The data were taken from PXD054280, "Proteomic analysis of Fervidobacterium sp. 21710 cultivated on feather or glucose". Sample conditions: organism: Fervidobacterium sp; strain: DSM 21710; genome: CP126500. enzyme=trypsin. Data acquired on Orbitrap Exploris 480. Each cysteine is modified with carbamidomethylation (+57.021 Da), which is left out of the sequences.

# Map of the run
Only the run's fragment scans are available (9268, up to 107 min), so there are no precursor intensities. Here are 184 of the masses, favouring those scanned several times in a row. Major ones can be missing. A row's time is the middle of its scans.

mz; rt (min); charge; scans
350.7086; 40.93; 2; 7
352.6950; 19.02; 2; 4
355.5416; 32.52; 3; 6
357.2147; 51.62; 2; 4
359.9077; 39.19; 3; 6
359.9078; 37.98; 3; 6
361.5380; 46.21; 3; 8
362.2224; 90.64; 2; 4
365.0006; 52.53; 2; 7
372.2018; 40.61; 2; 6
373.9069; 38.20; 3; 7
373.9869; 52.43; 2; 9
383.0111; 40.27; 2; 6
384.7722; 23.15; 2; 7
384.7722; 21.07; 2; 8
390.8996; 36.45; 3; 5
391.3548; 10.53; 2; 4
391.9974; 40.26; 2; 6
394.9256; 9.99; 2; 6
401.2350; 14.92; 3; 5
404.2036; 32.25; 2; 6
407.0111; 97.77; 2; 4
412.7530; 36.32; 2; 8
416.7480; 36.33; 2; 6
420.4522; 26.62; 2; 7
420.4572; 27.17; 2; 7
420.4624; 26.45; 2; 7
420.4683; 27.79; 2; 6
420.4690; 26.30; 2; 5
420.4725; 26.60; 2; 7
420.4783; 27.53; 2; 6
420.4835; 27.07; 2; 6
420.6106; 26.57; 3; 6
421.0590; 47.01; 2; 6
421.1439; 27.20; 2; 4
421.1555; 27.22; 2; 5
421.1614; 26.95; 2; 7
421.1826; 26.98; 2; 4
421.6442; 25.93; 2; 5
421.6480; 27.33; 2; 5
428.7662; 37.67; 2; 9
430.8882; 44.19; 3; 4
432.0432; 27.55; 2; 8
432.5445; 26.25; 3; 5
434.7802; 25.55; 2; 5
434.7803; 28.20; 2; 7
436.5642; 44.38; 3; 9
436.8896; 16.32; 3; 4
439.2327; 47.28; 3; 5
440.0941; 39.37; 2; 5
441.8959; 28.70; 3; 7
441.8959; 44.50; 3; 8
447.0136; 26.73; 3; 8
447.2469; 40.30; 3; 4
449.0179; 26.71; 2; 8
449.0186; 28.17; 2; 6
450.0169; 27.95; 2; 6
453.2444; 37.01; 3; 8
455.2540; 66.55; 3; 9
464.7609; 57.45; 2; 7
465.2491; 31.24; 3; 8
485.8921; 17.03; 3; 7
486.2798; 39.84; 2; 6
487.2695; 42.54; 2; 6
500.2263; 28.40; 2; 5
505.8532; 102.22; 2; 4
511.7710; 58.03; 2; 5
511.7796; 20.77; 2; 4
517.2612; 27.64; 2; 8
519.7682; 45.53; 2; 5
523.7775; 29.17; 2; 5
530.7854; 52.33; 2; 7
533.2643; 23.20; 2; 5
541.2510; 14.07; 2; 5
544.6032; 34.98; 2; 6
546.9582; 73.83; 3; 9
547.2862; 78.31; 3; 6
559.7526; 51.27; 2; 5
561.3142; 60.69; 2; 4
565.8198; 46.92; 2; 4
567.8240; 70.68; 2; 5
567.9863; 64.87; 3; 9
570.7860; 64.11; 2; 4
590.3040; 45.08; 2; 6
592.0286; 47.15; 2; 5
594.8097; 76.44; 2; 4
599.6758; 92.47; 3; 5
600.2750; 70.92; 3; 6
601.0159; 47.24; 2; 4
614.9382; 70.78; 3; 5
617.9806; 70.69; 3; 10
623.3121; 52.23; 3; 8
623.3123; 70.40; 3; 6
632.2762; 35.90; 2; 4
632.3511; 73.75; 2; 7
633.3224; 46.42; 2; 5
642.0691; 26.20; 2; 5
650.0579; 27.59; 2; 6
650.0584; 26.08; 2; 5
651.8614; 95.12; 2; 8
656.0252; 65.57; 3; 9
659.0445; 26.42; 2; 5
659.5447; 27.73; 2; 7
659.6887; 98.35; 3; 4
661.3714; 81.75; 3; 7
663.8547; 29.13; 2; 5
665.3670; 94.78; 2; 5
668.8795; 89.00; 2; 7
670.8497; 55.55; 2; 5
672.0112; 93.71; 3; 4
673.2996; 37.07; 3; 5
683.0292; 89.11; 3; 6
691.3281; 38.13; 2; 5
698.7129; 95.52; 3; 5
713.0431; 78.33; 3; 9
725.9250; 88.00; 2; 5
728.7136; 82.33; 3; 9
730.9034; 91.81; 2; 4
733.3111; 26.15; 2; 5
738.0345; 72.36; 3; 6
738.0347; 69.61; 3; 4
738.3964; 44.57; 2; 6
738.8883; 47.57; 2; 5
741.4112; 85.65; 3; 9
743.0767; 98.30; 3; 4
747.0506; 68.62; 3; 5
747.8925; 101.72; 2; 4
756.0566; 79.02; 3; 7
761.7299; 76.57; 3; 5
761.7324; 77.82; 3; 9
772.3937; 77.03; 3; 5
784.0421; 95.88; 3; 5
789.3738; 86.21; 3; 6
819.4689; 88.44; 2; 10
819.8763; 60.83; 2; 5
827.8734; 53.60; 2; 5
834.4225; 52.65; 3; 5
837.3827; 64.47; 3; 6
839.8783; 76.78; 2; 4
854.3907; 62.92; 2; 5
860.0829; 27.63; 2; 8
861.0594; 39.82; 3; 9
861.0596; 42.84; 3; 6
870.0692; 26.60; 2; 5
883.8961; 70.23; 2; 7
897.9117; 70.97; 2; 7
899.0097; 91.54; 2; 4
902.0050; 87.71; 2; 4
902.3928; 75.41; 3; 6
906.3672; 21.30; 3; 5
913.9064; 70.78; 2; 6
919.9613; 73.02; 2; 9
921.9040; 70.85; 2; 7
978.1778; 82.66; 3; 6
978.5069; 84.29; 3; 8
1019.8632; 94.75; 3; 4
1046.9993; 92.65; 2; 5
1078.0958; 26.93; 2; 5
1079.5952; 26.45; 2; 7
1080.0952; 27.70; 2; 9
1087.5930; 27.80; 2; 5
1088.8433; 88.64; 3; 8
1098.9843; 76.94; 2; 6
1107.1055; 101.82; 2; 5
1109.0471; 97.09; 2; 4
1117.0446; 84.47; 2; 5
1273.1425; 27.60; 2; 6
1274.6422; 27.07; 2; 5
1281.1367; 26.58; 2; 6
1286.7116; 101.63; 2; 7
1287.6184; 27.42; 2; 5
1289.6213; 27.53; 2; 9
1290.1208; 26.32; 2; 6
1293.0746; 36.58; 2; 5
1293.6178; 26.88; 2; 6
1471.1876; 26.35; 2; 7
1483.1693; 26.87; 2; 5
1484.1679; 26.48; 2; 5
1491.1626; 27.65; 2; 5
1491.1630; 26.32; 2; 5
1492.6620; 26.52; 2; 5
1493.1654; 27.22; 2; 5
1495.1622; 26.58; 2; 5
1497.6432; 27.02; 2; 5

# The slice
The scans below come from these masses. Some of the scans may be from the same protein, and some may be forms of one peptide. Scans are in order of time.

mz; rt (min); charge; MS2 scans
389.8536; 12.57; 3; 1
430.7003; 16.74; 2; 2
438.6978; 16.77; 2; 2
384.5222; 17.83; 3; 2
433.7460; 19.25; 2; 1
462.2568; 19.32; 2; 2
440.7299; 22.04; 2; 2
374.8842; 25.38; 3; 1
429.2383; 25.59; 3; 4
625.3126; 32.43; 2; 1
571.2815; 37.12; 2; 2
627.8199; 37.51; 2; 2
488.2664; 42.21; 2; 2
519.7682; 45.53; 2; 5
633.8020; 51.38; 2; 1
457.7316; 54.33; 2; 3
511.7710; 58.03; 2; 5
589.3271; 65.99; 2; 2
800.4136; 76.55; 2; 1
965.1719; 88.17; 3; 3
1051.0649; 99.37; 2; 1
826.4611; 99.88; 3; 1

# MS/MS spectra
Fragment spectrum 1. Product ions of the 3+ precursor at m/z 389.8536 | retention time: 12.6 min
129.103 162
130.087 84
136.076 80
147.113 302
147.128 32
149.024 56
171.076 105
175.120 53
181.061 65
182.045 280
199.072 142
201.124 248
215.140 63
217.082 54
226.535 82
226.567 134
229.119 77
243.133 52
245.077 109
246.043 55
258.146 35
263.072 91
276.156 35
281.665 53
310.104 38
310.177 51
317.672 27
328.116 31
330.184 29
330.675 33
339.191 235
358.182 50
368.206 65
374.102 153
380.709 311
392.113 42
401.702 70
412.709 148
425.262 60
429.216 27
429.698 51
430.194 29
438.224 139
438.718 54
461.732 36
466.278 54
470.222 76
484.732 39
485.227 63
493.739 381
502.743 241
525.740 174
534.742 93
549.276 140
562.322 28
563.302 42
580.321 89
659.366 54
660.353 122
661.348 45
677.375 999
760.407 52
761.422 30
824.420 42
Assignments: 147.113 y(1) | 310.177 y(2) | 466.278 y(3) | 580.321 y(4) | 677.375 y(5) | 339.191 y(5)^2 | 412.709 y(6)^2 | 470.222 y(7)^2 | 534.742 y(8)^2 | 229.119 b(2) | 429.698 b(7)^2 | 129.103 y(1)-H2O | 130.087 y(1)-NH3 | 660.353 y(5)-NH3 | 330.675 y(5)-NH3^2 | 760.407 y(6)-CH4SO | 380.709 y(6)-CH4SO^2 | 438.224 y(7)-CH4SO^2 | 502.743 y(8)-CH4SO^2 | 525.740 y(8)-H2O^2 | 201.124 a(2) | 217.082 ED-CO internal | 245.077 ED internal | 263.072 DM(+15.99) internal | 368.206 PNR internal | 374.102 EDM(+15.99)-H2O internal | 392.113 EDM(+15.99) internal | 136.076 immonium Y
Interpretation: VEDM(+15.99)PNRYK
Confidence: 99%

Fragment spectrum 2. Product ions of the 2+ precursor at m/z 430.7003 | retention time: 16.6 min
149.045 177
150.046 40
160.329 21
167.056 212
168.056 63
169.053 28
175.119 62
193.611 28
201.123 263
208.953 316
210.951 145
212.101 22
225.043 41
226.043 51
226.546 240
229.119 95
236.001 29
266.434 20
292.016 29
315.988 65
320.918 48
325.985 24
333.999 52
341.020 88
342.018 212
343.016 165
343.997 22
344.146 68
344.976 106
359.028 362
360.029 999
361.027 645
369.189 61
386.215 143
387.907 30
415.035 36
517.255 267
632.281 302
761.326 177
Assignments: 175.119 y(1) | 386.215 y(3) | 517.255 y(4) | 632.281 y(5) | 761.326 y(6) | 229.119 b(2) | 344.146 b(3) | 369.189 y(3)-NH3 | 201.123 a(2)
Interpretation: VEDMPNR
Confidence: 99%

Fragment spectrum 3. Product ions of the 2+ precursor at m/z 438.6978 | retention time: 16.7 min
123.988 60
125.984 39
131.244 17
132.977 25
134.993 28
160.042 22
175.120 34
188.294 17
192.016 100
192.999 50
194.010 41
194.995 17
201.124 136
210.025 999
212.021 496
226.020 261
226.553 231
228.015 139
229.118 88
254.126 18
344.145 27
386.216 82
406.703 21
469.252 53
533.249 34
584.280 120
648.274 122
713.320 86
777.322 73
Compared with scan 2, this peptide measures about 15.99 Da heavier. Recurring here: scan 2's b(2), b(3), y(1) and y(3). Shifted by that mass: scan 2's y(4) to 533.249, y(5) to 648.274, y(6) to 777.322.
Assignments: 175.120 y(1) | 386.216 y(3) | 533.249 y(4) | 648.274 y(5) | 777.322 y(6) | 229.118 b(2) | 344.145 b(3) | 469.252 y(4)-CH4SO | 584.280 y(5)-CH4SO | 713.320 y(6)-CH4SO | 201.124 a(2)
Interpretation: VEDM(+15.99)PNR
Confidence: 99%

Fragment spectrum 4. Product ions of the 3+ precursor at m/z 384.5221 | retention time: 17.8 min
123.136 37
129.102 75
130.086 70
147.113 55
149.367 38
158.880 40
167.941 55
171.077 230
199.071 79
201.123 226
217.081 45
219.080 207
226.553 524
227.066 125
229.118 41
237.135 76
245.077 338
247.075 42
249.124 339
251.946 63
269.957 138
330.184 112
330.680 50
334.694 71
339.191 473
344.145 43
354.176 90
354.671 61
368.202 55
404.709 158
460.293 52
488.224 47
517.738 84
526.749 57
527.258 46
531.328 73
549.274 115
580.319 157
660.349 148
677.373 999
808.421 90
Compared with scan 1, this peptide measures about 15.99 Da lighter. The peaks in common include scan 1's b(2), y(1), y(4), y(5) and y(5)^2. Moved by the same mass, divided by the ion's charge: scan 1's y(6)^2 to 404.709, y(8)^2 to 526.749.
Assignments: 147.113 y(1) | 580.319 y(4) | 677.373 y(5) | 339.191 y(5)^2 | 808.421 y(6) | 404.709 y(6)^2 | 526.749 y(8)^2 | 229.118 b(2) | 344.145 b(3) | 129.102 y(1)-H2O | 130.086 y(1)-NH3 | 660.349 y(5)-NH3 | 330.680 y(5)-NH3^2 | 517.738 y(8)-H2O^2 | 201.123 a(2) | 217.081 ED-CO internal | 219.080 DM-CO internal | 227.066 ED-H2O internal | 245.077 ED internal | 247.075 DM internal | 368.202 PNR internal
Interpretation: VEDMPNRYK
Confidence: 99%

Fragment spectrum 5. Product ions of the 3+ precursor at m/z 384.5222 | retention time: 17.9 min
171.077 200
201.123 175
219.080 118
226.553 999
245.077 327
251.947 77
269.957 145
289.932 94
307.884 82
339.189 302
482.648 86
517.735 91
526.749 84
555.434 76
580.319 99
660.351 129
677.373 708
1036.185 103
The same precursor as scan 4 and at about the same time. Recurring here: scan 4's y(4), y(5), y(5)^2 and y(8)^2.
Assignments: 580.319 y(4) | 677.373 y(5) | 339.189 y(5)^2 | 526.749 y(8)^2 | 660.351 y(5)-NH3 | 517.735 y(8)-H2O^2 | 201.123 a(2) | 245.077 ED internal
Interpretation: VEDMPNRYK
Confidence: 90%

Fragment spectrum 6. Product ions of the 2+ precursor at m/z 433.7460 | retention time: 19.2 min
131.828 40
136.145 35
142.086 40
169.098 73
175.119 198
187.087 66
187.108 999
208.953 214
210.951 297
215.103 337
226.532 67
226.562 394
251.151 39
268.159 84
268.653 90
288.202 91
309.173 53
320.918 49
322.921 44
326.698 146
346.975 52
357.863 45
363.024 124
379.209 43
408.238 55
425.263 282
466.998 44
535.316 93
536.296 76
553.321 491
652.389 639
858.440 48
Assignments: 175.119 y(1) | 288.202 y(2) | 425.263 y(3) | 553.321 y(4) | 652.389 y(5) | 326.698 y(5)^2 | 215.103 b(2) | 408.238 y(3)-NH3 | 536.296 y(4)-NH3 | 268.653 y(4)-NH3^2 | 187.108 a(2) | 251.151 HL internal | 379.209 QHL internal
Interpretation: DVVQHLR
Confidence: 99%

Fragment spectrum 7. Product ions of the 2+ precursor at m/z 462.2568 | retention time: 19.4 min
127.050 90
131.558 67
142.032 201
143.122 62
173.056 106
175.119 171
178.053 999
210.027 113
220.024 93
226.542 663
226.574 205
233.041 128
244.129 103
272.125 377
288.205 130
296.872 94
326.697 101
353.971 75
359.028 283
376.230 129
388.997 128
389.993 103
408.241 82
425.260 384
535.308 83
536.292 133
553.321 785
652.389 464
Compared with scan 6, the neutral mass is about 57.02 Da heavier. Shared peaks include scan 6's y(1), y(2), y(3), y(4), y(5) and y(5)^2. Shifted by that mass: scan 6's b(2) to 272.125 (b(3) here).
Assignments: 175.119 y(1) | 288.205 y(2) | 425.260 y(3) | 553.321 y(4) | 652.389 y(5) | 326.697 y(5)^2 | 376.230 y(6)^2 | 173.056 b(2) | 272.125 b(3) | 408.241 y(3)-NH3 | 535.308 y(4)-H2O | 536.292 y(4)-NH3 | 244.129 a(3)
Interpretation: GDVVQHLR
Confidence: 99%

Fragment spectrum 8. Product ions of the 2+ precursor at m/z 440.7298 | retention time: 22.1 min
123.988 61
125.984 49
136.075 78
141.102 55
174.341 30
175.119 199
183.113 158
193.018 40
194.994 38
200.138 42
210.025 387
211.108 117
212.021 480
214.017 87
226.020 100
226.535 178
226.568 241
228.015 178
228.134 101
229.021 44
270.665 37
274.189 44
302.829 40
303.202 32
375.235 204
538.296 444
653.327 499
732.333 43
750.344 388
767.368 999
Assignments: 175.119 y(1) | 274.189 y(2) | 375.235 y(3) | 538.296 y(4) | 653.327 y(5) | 767.368 y(6) | 228.134 b(2) | 750.344 y(6)-NH3 | 211.108 b(2)-NH3 | 200.138 a(2) | 136.075 immonium Y
Interpretation: INDYTVR
Confidence: 99%

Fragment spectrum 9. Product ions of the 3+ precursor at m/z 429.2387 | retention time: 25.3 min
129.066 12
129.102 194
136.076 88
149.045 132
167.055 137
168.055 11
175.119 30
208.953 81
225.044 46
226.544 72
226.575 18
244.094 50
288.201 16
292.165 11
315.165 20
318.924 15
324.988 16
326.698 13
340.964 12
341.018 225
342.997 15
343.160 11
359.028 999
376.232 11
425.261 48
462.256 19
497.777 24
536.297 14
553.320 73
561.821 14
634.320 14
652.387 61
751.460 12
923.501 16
Compared with scan 7, the neutral mass is about 362.20 Da heavier. Recurring here: scan 7's y(1), y(2), y(3), y(4), y(5), y(5)^2 and y(6)^2. Moved by the same mass: that scan's b(3) to 634.320 (b(6) here).
Assignments: 175.119 y(1) | 288.201 y(2) | 425.261 y(3) | 553.320 y(4) | 652.387 y(5) | 326.698 y(5)^2 | 751.460 y(6) | 376.232 y(6)^2 | 923.501 y(8) | 462.256 y(8)^2 | 497.777 y(9)^2 | 561.821 y(10)^2 | 292.165 b(2) | 634.320 b(6) | 536.297 y(4)-NH3 | 136.076 immonium Y
Interpretation: YKAGDVVQHLR
Confidence: 99%

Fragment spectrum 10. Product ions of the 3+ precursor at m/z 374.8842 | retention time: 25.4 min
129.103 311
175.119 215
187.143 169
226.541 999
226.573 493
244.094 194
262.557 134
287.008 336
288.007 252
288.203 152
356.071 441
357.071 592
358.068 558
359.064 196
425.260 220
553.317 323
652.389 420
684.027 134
Compared with scan 9, this peptide measures about 163.06 Da lighter. Shared peaks include that scan's y(1), y(2), y(3), y(4) and y(5).
Assignments: 175.119 y(1) | 288.203 y(2) | 425.260 y(3) | 553.317 y(4) | 652.389 y(5) | 244.094 AGD internal
Interpretation: KAGDVVQHLR
Confidence: 99%

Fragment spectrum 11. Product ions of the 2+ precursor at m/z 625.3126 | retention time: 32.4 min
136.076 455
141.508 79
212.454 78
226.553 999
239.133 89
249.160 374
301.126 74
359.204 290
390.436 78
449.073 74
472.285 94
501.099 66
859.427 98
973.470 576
Assignments: 359.204 y(3) | 472.285 y(4) | 859.427 y(8) | 973.470 y(10) | 249.160 a(2) | 136.076 immonium Y
Interpretation: LYGGTGNDIPSR
Confidence: 90%

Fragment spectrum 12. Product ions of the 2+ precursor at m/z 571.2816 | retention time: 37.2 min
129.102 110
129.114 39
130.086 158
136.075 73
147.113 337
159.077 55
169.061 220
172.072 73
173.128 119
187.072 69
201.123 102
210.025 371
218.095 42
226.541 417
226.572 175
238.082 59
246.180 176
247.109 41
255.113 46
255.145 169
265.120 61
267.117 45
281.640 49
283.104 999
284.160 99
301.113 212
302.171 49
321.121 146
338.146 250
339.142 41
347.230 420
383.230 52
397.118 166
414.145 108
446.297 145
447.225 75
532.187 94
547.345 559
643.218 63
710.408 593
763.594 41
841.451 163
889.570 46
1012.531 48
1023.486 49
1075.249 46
Assignments: 147.113 y(1) | 246.180 y(2) | 347.230 y(3) | 446.297 y(4) | 547.345 y(5) | 710.408 y(6) | 841.451 y(7) | 1012.531 y(9) | 187.072 b(2) | 301.113 b(3) | 129.102 y(1)-H2O | 130.086 y(1)-NH3 | 169.061 b(2)-H2O | 283.104 b(3)-H2O | 414.145 b(4)-H2O | 159.077 a(2) | 172.072 GN internal | 173.128 TV-CO internal | 201.123 TV internal | 247.109 YT-H2O internal | 265.120 YT internal | 284.160 TVT-H2O internal | 302.171 TVT internal | 136.075 immonium Y
Interpretation: EGNMYTVTVK
Confidence: 99%

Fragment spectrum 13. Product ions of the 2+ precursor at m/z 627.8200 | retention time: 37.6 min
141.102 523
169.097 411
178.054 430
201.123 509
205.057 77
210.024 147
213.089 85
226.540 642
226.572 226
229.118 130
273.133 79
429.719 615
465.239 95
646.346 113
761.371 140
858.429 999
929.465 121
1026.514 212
Assignments: 646.346 y(6) | 761.371 y(7) | 858.429 y(8) | 429.719 y(8)^2 | 929.465 y(9) | 465.239 y(9)^2 | 1026.514 y(10) | 229.118 b(2) | 201.123 a(2) | 141.102 PA-CO internal | 169.097 PA internal
Interpretation: DIPAPDVNTNAK
Confidence: 90%

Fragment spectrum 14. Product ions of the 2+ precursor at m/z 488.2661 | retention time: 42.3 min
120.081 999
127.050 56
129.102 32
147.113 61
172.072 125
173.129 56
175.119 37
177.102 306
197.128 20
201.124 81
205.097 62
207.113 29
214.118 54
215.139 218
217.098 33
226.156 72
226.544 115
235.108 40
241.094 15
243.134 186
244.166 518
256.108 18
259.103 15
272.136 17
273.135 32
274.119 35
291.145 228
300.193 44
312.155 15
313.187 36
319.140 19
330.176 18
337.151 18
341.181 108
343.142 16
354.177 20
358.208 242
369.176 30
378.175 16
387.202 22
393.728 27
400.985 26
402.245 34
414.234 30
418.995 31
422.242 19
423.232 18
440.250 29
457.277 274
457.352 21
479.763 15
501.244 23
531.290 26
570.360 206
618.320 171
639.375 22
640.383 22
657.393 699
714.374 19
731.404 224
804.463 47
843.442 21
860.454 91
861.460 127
Assignments: 147.113 y(1) | 244.166 y(2) | 358.208 y(3) | 457.277 y(4) | 570.360 y(5) | 657.393 y(6) | 804.463 y(7) | 172.072 b(3) | 319.140 b(4) | 618.320 b(7) | 129.102 y(1)-H2O | 226.156 y(2)-H2O | 341.181 y(3)-NH3 | 440.250 y(4)-NH3 | 393.728 y(7)-H2O^2 | 422.242 y(8)-H2O^2 | 501.244 b(6)-H2O | 291.145 a(4) | 173.129 SI-CO internal | 177.102 GF-CO internal | 201.124 SI internal | 205.097 GF internal | 207.113 FS-CO internal | 214.118 VN internal | 217.098 FS-H2O internal | 235.108 FS internal | 300.193 SIV internal | 414.234 SIVN internal | 120.081 immonium F
Interpretation: GGGFSIVNPK
Confidence: 99%

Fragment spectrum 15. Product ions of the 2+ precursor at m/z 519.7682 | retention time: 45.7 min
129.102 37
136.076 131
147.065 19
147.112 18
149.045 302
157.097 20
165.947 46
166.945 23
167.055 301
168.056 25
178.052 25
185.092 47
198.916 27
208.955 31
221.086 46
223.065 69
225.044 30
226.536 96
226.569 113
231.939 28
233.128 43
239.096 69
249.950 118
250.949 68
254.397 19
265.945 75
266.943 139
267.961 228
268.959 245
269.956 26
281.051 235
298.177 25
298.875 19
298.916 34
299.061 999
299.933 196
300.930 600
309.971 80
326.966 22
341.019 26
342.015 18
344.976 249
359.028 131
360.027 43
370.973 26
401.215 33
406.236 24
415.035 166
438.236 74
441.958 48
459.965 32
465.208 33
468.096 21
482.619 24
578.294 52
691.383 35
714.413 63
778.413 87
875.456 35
Assignments: 147.112 y(1) | 465.208 y(4) | 578.294 y(5) | 691.383 y(6) | 778.413 y(7) | 875.456 y(8) | 438.236 y(8)^2 | 129.102 y(1)-H2O | 401.215 y(4)-CH4SO | 714.413 y(7)-CH4SO | 406.236 y(8)-CH4SO^2 | 233.128 a(2) | 136.076 immonium Y
Interpretation: YPSLLGM(+15.99)NK
Confidence: 45%
Other contenders: YPSILGM(+15.99)NK 45%
Mass alone cannot separate the I and L versions.

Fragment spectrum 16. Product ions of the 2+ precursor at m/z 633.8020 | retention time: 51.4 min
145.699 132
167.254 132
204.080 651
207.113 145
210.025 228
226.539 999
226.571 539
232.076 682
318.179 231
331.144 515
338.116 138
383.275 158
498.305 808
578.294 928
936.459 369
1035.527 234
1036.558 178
Assignments: 318.179 y(4) | 578.294 y(6) | 936.459 y(9) | 1035.527 y(10) | 232.076 b(2) | 331.144 b(3) | 204.080 a(2)
Interpretation: CAVMNLPYGGGK
Confidence: 90%

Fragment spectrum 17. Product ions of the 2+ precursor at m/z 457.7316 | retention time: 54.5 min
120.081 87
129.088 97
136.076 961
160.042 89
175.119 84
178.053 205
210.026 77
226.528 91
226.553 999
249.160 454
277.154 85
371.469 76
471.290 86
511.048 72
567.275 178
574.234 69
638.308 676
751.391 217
Assignments: 175.119 y(1) | 567.275 y(4) | 638.308 y(5) | 751.391 y(6) | 277.154 b(2) | 249.160 a(2) | 120.081 immonium F | 136.076 immonium Y
Interpretation: YLAFNMR
Confidence: 50%
Other contenders: YIAFNMR 50%
Mass alone cannot separate the I and L versions.

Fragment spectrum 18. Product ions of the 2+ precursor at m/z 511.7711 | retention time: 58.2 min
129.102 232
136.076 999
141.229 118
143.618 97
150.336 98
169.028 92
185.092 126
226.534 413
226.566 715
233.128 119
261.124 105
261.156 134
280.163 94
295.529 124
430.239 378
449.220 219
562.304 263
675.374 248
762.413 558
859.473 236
Assignments: 261.156 y(2) | 449.220 y(4) | 562.304 y(5) | 762.413 y(7) | 859.473 y(8) | 430.239 y(8)^2 | 261.124 b(2) | 129.102 y(1)-H2O | 233.128 a(2) | 185.092 PS internal | 136.076 immonium Y
Interpretation: YPSLLGMNK
Confidence: 50%
Other contenders: YPSILGMNK 50%
Mass alone cannot separate the I and L versions.

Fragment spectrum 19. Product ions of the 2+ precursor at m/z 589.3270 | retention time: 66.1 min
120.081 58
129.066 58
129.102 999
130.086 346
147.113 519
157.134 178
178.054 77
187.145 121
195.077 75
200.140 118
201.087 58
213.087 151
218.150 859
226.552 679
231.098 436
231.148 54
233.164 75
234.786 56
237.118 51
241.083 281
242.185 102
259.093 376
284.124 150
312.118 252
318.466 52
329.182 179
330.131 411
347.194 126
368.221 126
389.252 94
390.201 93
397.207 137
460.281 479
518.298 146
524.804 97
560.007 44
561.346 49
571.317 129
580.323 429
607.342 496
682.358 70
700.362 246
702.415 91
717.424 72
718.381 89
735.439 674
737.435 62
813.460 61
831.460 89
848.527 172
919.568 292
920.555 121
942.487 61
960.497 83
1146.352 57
Assignments: 147.113 y(1) | 218.150 y(2) | 347.194 y(3) | 460.281 y(4) | 607.342 y(5) | 735.439 y(6) | 368.221 y(6)^2 | 848.527 y(7) | 919.568 y(8) | 524.804 y(9)^2 | 259.093 b(2) | 330.131 b(3) | 571.317 b(5) | 718.381 b(6) | 831.460 b(7) | 960.497 b(8) | 129.102 y(1)-H2O | 130.086 y(1)-NH3 | 200.140 y(2)-H2O | 329.182 y(3)-H2O | 717.424 y(6)-H2O | 241.083 b(2)-H2O | 312.118 b(3)-H2O | 700.362 b(6)-H2O | 813.460 b(7)-H2O | 942.487 b(8)-H2O | 231.098 a(2) | 580.323 precursor-H2O^2 | 201.087 EA internal | 242.185 IK internal | 389.252 IKF internal | 390.201 FIE internal | 518.298 KFIE internal | 120.081 immonium F
Interpretation: EEAIKFIEAK
Confidence: 99%

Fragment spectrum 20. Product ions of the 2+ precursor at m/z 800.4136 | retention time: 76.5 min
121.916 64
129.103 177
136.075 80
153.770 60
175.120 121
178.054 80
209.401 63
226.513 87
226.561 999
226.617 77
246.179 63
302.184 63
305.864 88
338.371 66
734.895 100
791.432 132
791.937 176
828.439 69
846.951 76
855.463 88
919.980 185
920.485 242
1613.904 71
Assignments: nothing assigned
Interpretation: unassigned

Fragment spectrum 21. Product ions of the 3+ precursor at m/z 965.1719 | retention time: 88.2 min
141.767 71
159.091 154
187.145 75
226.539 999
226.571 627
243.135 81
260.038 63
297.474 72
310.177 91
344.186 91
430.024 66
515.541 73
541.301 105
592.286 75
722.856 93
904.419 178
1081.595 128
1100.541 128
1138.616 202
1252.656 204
Assignments: 310.177 y(2) | 1081.595 y(9) | 541.301 y(9)^2 | 1138.616 y(10) | 1252.656 y(11) | 904.419 b(8) | 1100.541 b(10) | 592.286 b(11)-H2O^2 | 159.091 immonium W
Interpretation: WSTGDTKQPVTLEVVNGPFVDTIVYK
Confidence: 60%
Other contenders: anything else 40%

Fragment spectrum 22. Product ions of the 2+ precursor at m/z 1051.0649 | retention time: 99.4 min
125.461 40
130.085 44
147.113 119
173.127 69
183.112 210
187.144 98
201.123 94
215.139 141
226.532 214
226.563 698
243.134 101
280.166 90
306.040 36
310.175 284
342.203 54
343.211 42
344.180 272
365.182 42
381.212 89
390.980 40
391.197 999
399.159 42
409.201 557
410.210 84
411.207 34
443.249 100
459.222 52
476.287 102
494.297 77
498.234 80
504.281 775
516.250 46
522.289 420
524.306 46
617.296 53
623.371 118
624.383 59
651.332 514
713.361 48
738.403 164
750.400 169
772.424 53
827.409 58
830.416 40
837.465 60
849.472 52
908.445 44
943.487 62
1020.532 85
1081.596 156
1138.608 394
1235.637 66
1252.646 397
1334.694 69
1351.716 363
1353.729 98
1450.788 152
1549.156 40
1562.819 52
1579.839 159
Assignments: 147.113 y(1) | 310.175 y(2) | 623.371 y(5) | 738.403 y(6) | 837.465 y(7) | 1081.596 y(9) | 1138.608 y(10) | 1252.646 y(11) | 1351.716 y(12) | 1450.788 y(13) | 1579.839 y(14) | 409.201 b(4) | 522.289 b(5) | 651.332 b(6) | 750.400 b(7) | 849.472 b(8) | 1020.532 b(10) | 130.085 y(1)-NH3 | 1235.637 y(11)-NH3 | 1334.694 y(12)-NH3 | 1562.819 y(14)-NH3 | 391.197 b(4)-H2O | 504.281 b(5)-H2O | 280.166 a(3) | 381.212 a(4) | 494.297 a(5) | 173.127 VT-CO internal | 183.112 VT-H2O internal | 187.144 TL-CO internal | 201.123 VT internal | 215.139 TL internal | 243.134 LE internal | 342.203 LEV internal | 344.180 TLE internal | 443.249 VTLE internal | 459.222 PFVD internal
Interpretation: (-17.03)-QPVTLEVVNGPFVDTIVYK
Confidence: 99%

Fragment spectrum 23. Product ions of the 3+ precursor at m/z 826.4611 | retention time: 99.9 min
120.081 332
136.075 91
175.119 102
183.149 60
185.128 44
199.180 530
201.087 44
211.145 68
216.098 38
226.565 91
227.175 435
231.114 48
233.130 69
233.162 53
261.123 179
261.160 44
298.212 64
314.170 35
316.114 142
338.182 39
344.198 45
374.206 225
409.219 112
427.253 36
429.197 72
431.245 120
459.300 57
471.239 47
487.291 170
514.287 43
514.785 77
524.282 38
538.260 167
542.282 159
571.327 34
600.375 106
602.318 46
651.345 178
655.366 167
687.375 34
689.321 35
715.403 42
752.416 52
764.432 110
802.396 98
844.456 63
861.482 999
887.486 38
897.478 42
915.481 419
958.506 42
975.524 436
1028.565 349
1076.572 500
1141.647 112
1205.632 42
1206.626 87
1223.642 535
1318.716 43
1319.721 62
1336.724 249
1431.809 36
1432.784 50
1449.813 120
Assignments: 175.119 y(1) | 338.182 y(2) | 409.219 y(3) | 538.260 y(4) | 651.345 y(5) | 764.432 y(6) | 861.482 y(7) | 431.245 y(7)^2 | 975.524 y(8) | 1076.572 y(9) | 1223.642 y(10) | 1336.724 y(11) | 1449.813 y(12) | 227.175 b(2) | 298.212 b(3) | 427.253 b(4) | 542.282 b(5) | 655.366 b(6) | 752.416 b(7) | 915.481 b(8) | 1028.565 b(9) | 1141.647 b(10) | 261.123 y(4)-NH3^2 | 374.206 y(6)-NH3^2 | 844.456 y(7)-NH3 | 958.506 y(8)-NH3 | 1205.632 y(10)-H2O | 1318.716 y(11)-H2O | 1431.809 y(12)-H2O | 1432.784 y(12)-NH3 | 897.478 b(8)-H2O | 199.180 a(2) | 514.287 a(5) | 887.486 a(8) | 183.149 LP-CO internal | 185.128 LA internal | 201.087 AE internal | 211.145 LP internal | 216.098 TN internal | 233.162 LF-CO internal | 261.160 LF internal | 314.170 LAE internal | 316.114 AED internal | 429.197 LAED internal | 487.291 LPYI internal | 600.375 PYIIL internal | 120.081 immonium F | 136.075 immonium Y | 1319.721 y(11)-H2O+i
Interpretation: ILAEDLPYIILFTNPLIEAYR
Confidence: 99%

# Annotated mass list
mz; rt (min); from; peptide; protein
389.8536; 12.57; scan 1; VEDM(+15.99)PNRYK; EF-hand domain-containing protein (A0A7V4NFN0)
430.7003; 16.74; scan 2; VEDMPNR; EF-hand domain-containing protein (A0A7V4NFN0)
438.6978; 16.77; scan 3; VEDM(+15.99)PNR; EF-hand domain-containing protein (A0A7V4NFN0)
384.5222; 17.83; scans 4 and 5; VEDMPNRYK; EF-hand domain-containing protein (A0A7V4NFN0)
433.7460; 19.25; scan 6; DVVQHLR; EF-hand domain-containing protein (A0A7V4NFN0)
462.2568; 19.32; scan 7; GDVVQHLR; EF-hand domain-containing protein (A0A7V4NFN0)
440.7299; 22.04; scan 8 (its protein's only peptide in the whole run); INDYTVR; ABC transporter substrate-binding protein (A0A7C4W653) (rests on one peptide)
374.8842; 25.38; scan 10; KAGDVVQHLR; EF-hand domain-containing protein (A0A7V4NFN0)
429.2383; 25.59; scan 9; YKAGDVVQHLR; EF-hand domain-containing protein (A0A7V4NFN0)
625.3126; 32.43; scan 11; LYGGTGNDIPSR; Fibronectin type-III domain-containing protein (A0A7V4CMQ9)
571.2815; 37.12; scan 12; EGNMYTVTVK; ABC transporter substrate-binding protein (A0A7V4KBD4)
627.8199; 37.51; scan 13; DIPAPDVNTNAK; Glutamate dehydrogenase (A0A7V4FH03)
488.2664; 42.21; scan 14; GGGFSIVNPK; ABC transporter substrate-binding protein (A0A7V4KBD4)
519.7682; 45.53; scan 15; YPSLLGM(+15.99)NK (I or L uncertain); ABC transporter substrate-binding protein (A0A7V4KBD4)
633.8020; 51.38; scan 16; CAVMNLPYGGGK; Glutamate dehydrogenase (A0A7V4FH03)
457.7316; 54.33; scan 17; YLAFNMR (I or L uncertain); ABC transporter substrate-binding protein (A0A7V4KBD4)
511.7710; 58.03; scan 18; YPSLLGMNK (I or L uncertain); ABC transporter substrate-binding protein (A0A7V4KBD4)
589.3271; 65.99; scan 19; EEAIKFIEAK; EF-hand domain-containing protein (A0A7V4NFN0)
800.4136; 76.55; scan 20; unassigned; -
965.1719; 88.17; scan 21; WSTGDTKQPVTLEVVNGPFVDTIVYK (uncertain); ABC transporter substrate-binding protein (A0A7V4KBD4), if the peptide is right
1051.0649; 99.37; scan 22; (-17.03)-QPVTLEVVNGPFVDTIVYK; ABC transporter substrate-binding protein (A0A7V4KBD4)
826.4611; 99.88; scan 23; ILAEDLPYIILFTNPLIEAYR; ABC transporter substrate-binding protein (A0A7V4KBD4)

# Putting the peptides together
- Scans 1, 2, 3, 4, 5, 6, 7, 9, 10 and 19: 7 peptides of EF-hand domain-containing protein (ENT78_06540, A0A7V4NFN0, Fervidobacterium pennivorans). These scans cover residues 391-408 and 419-428 of its 439 residues.
- Scans 12, 14, 15, 17, 18, 22 and 23: 6 peptides of ABC transporter substrate-binding protein (ENT78_00835, A0A7V4KBD4, Fervidobacterium pennivorans). These scans cover residues 54-62, 80-89, 232-241, 253-271, 323-329 and 556-576 of its 604 residues. Scan 21 may belong here too.
- Scans 13 and 16: 2 peptides of Glutamate dehydrogenase (ENU12_06320, A0A7V4FH03, Fervidobacterium pennivorans). These scans cover residues 103-114 and 149-160 of its 427 residues.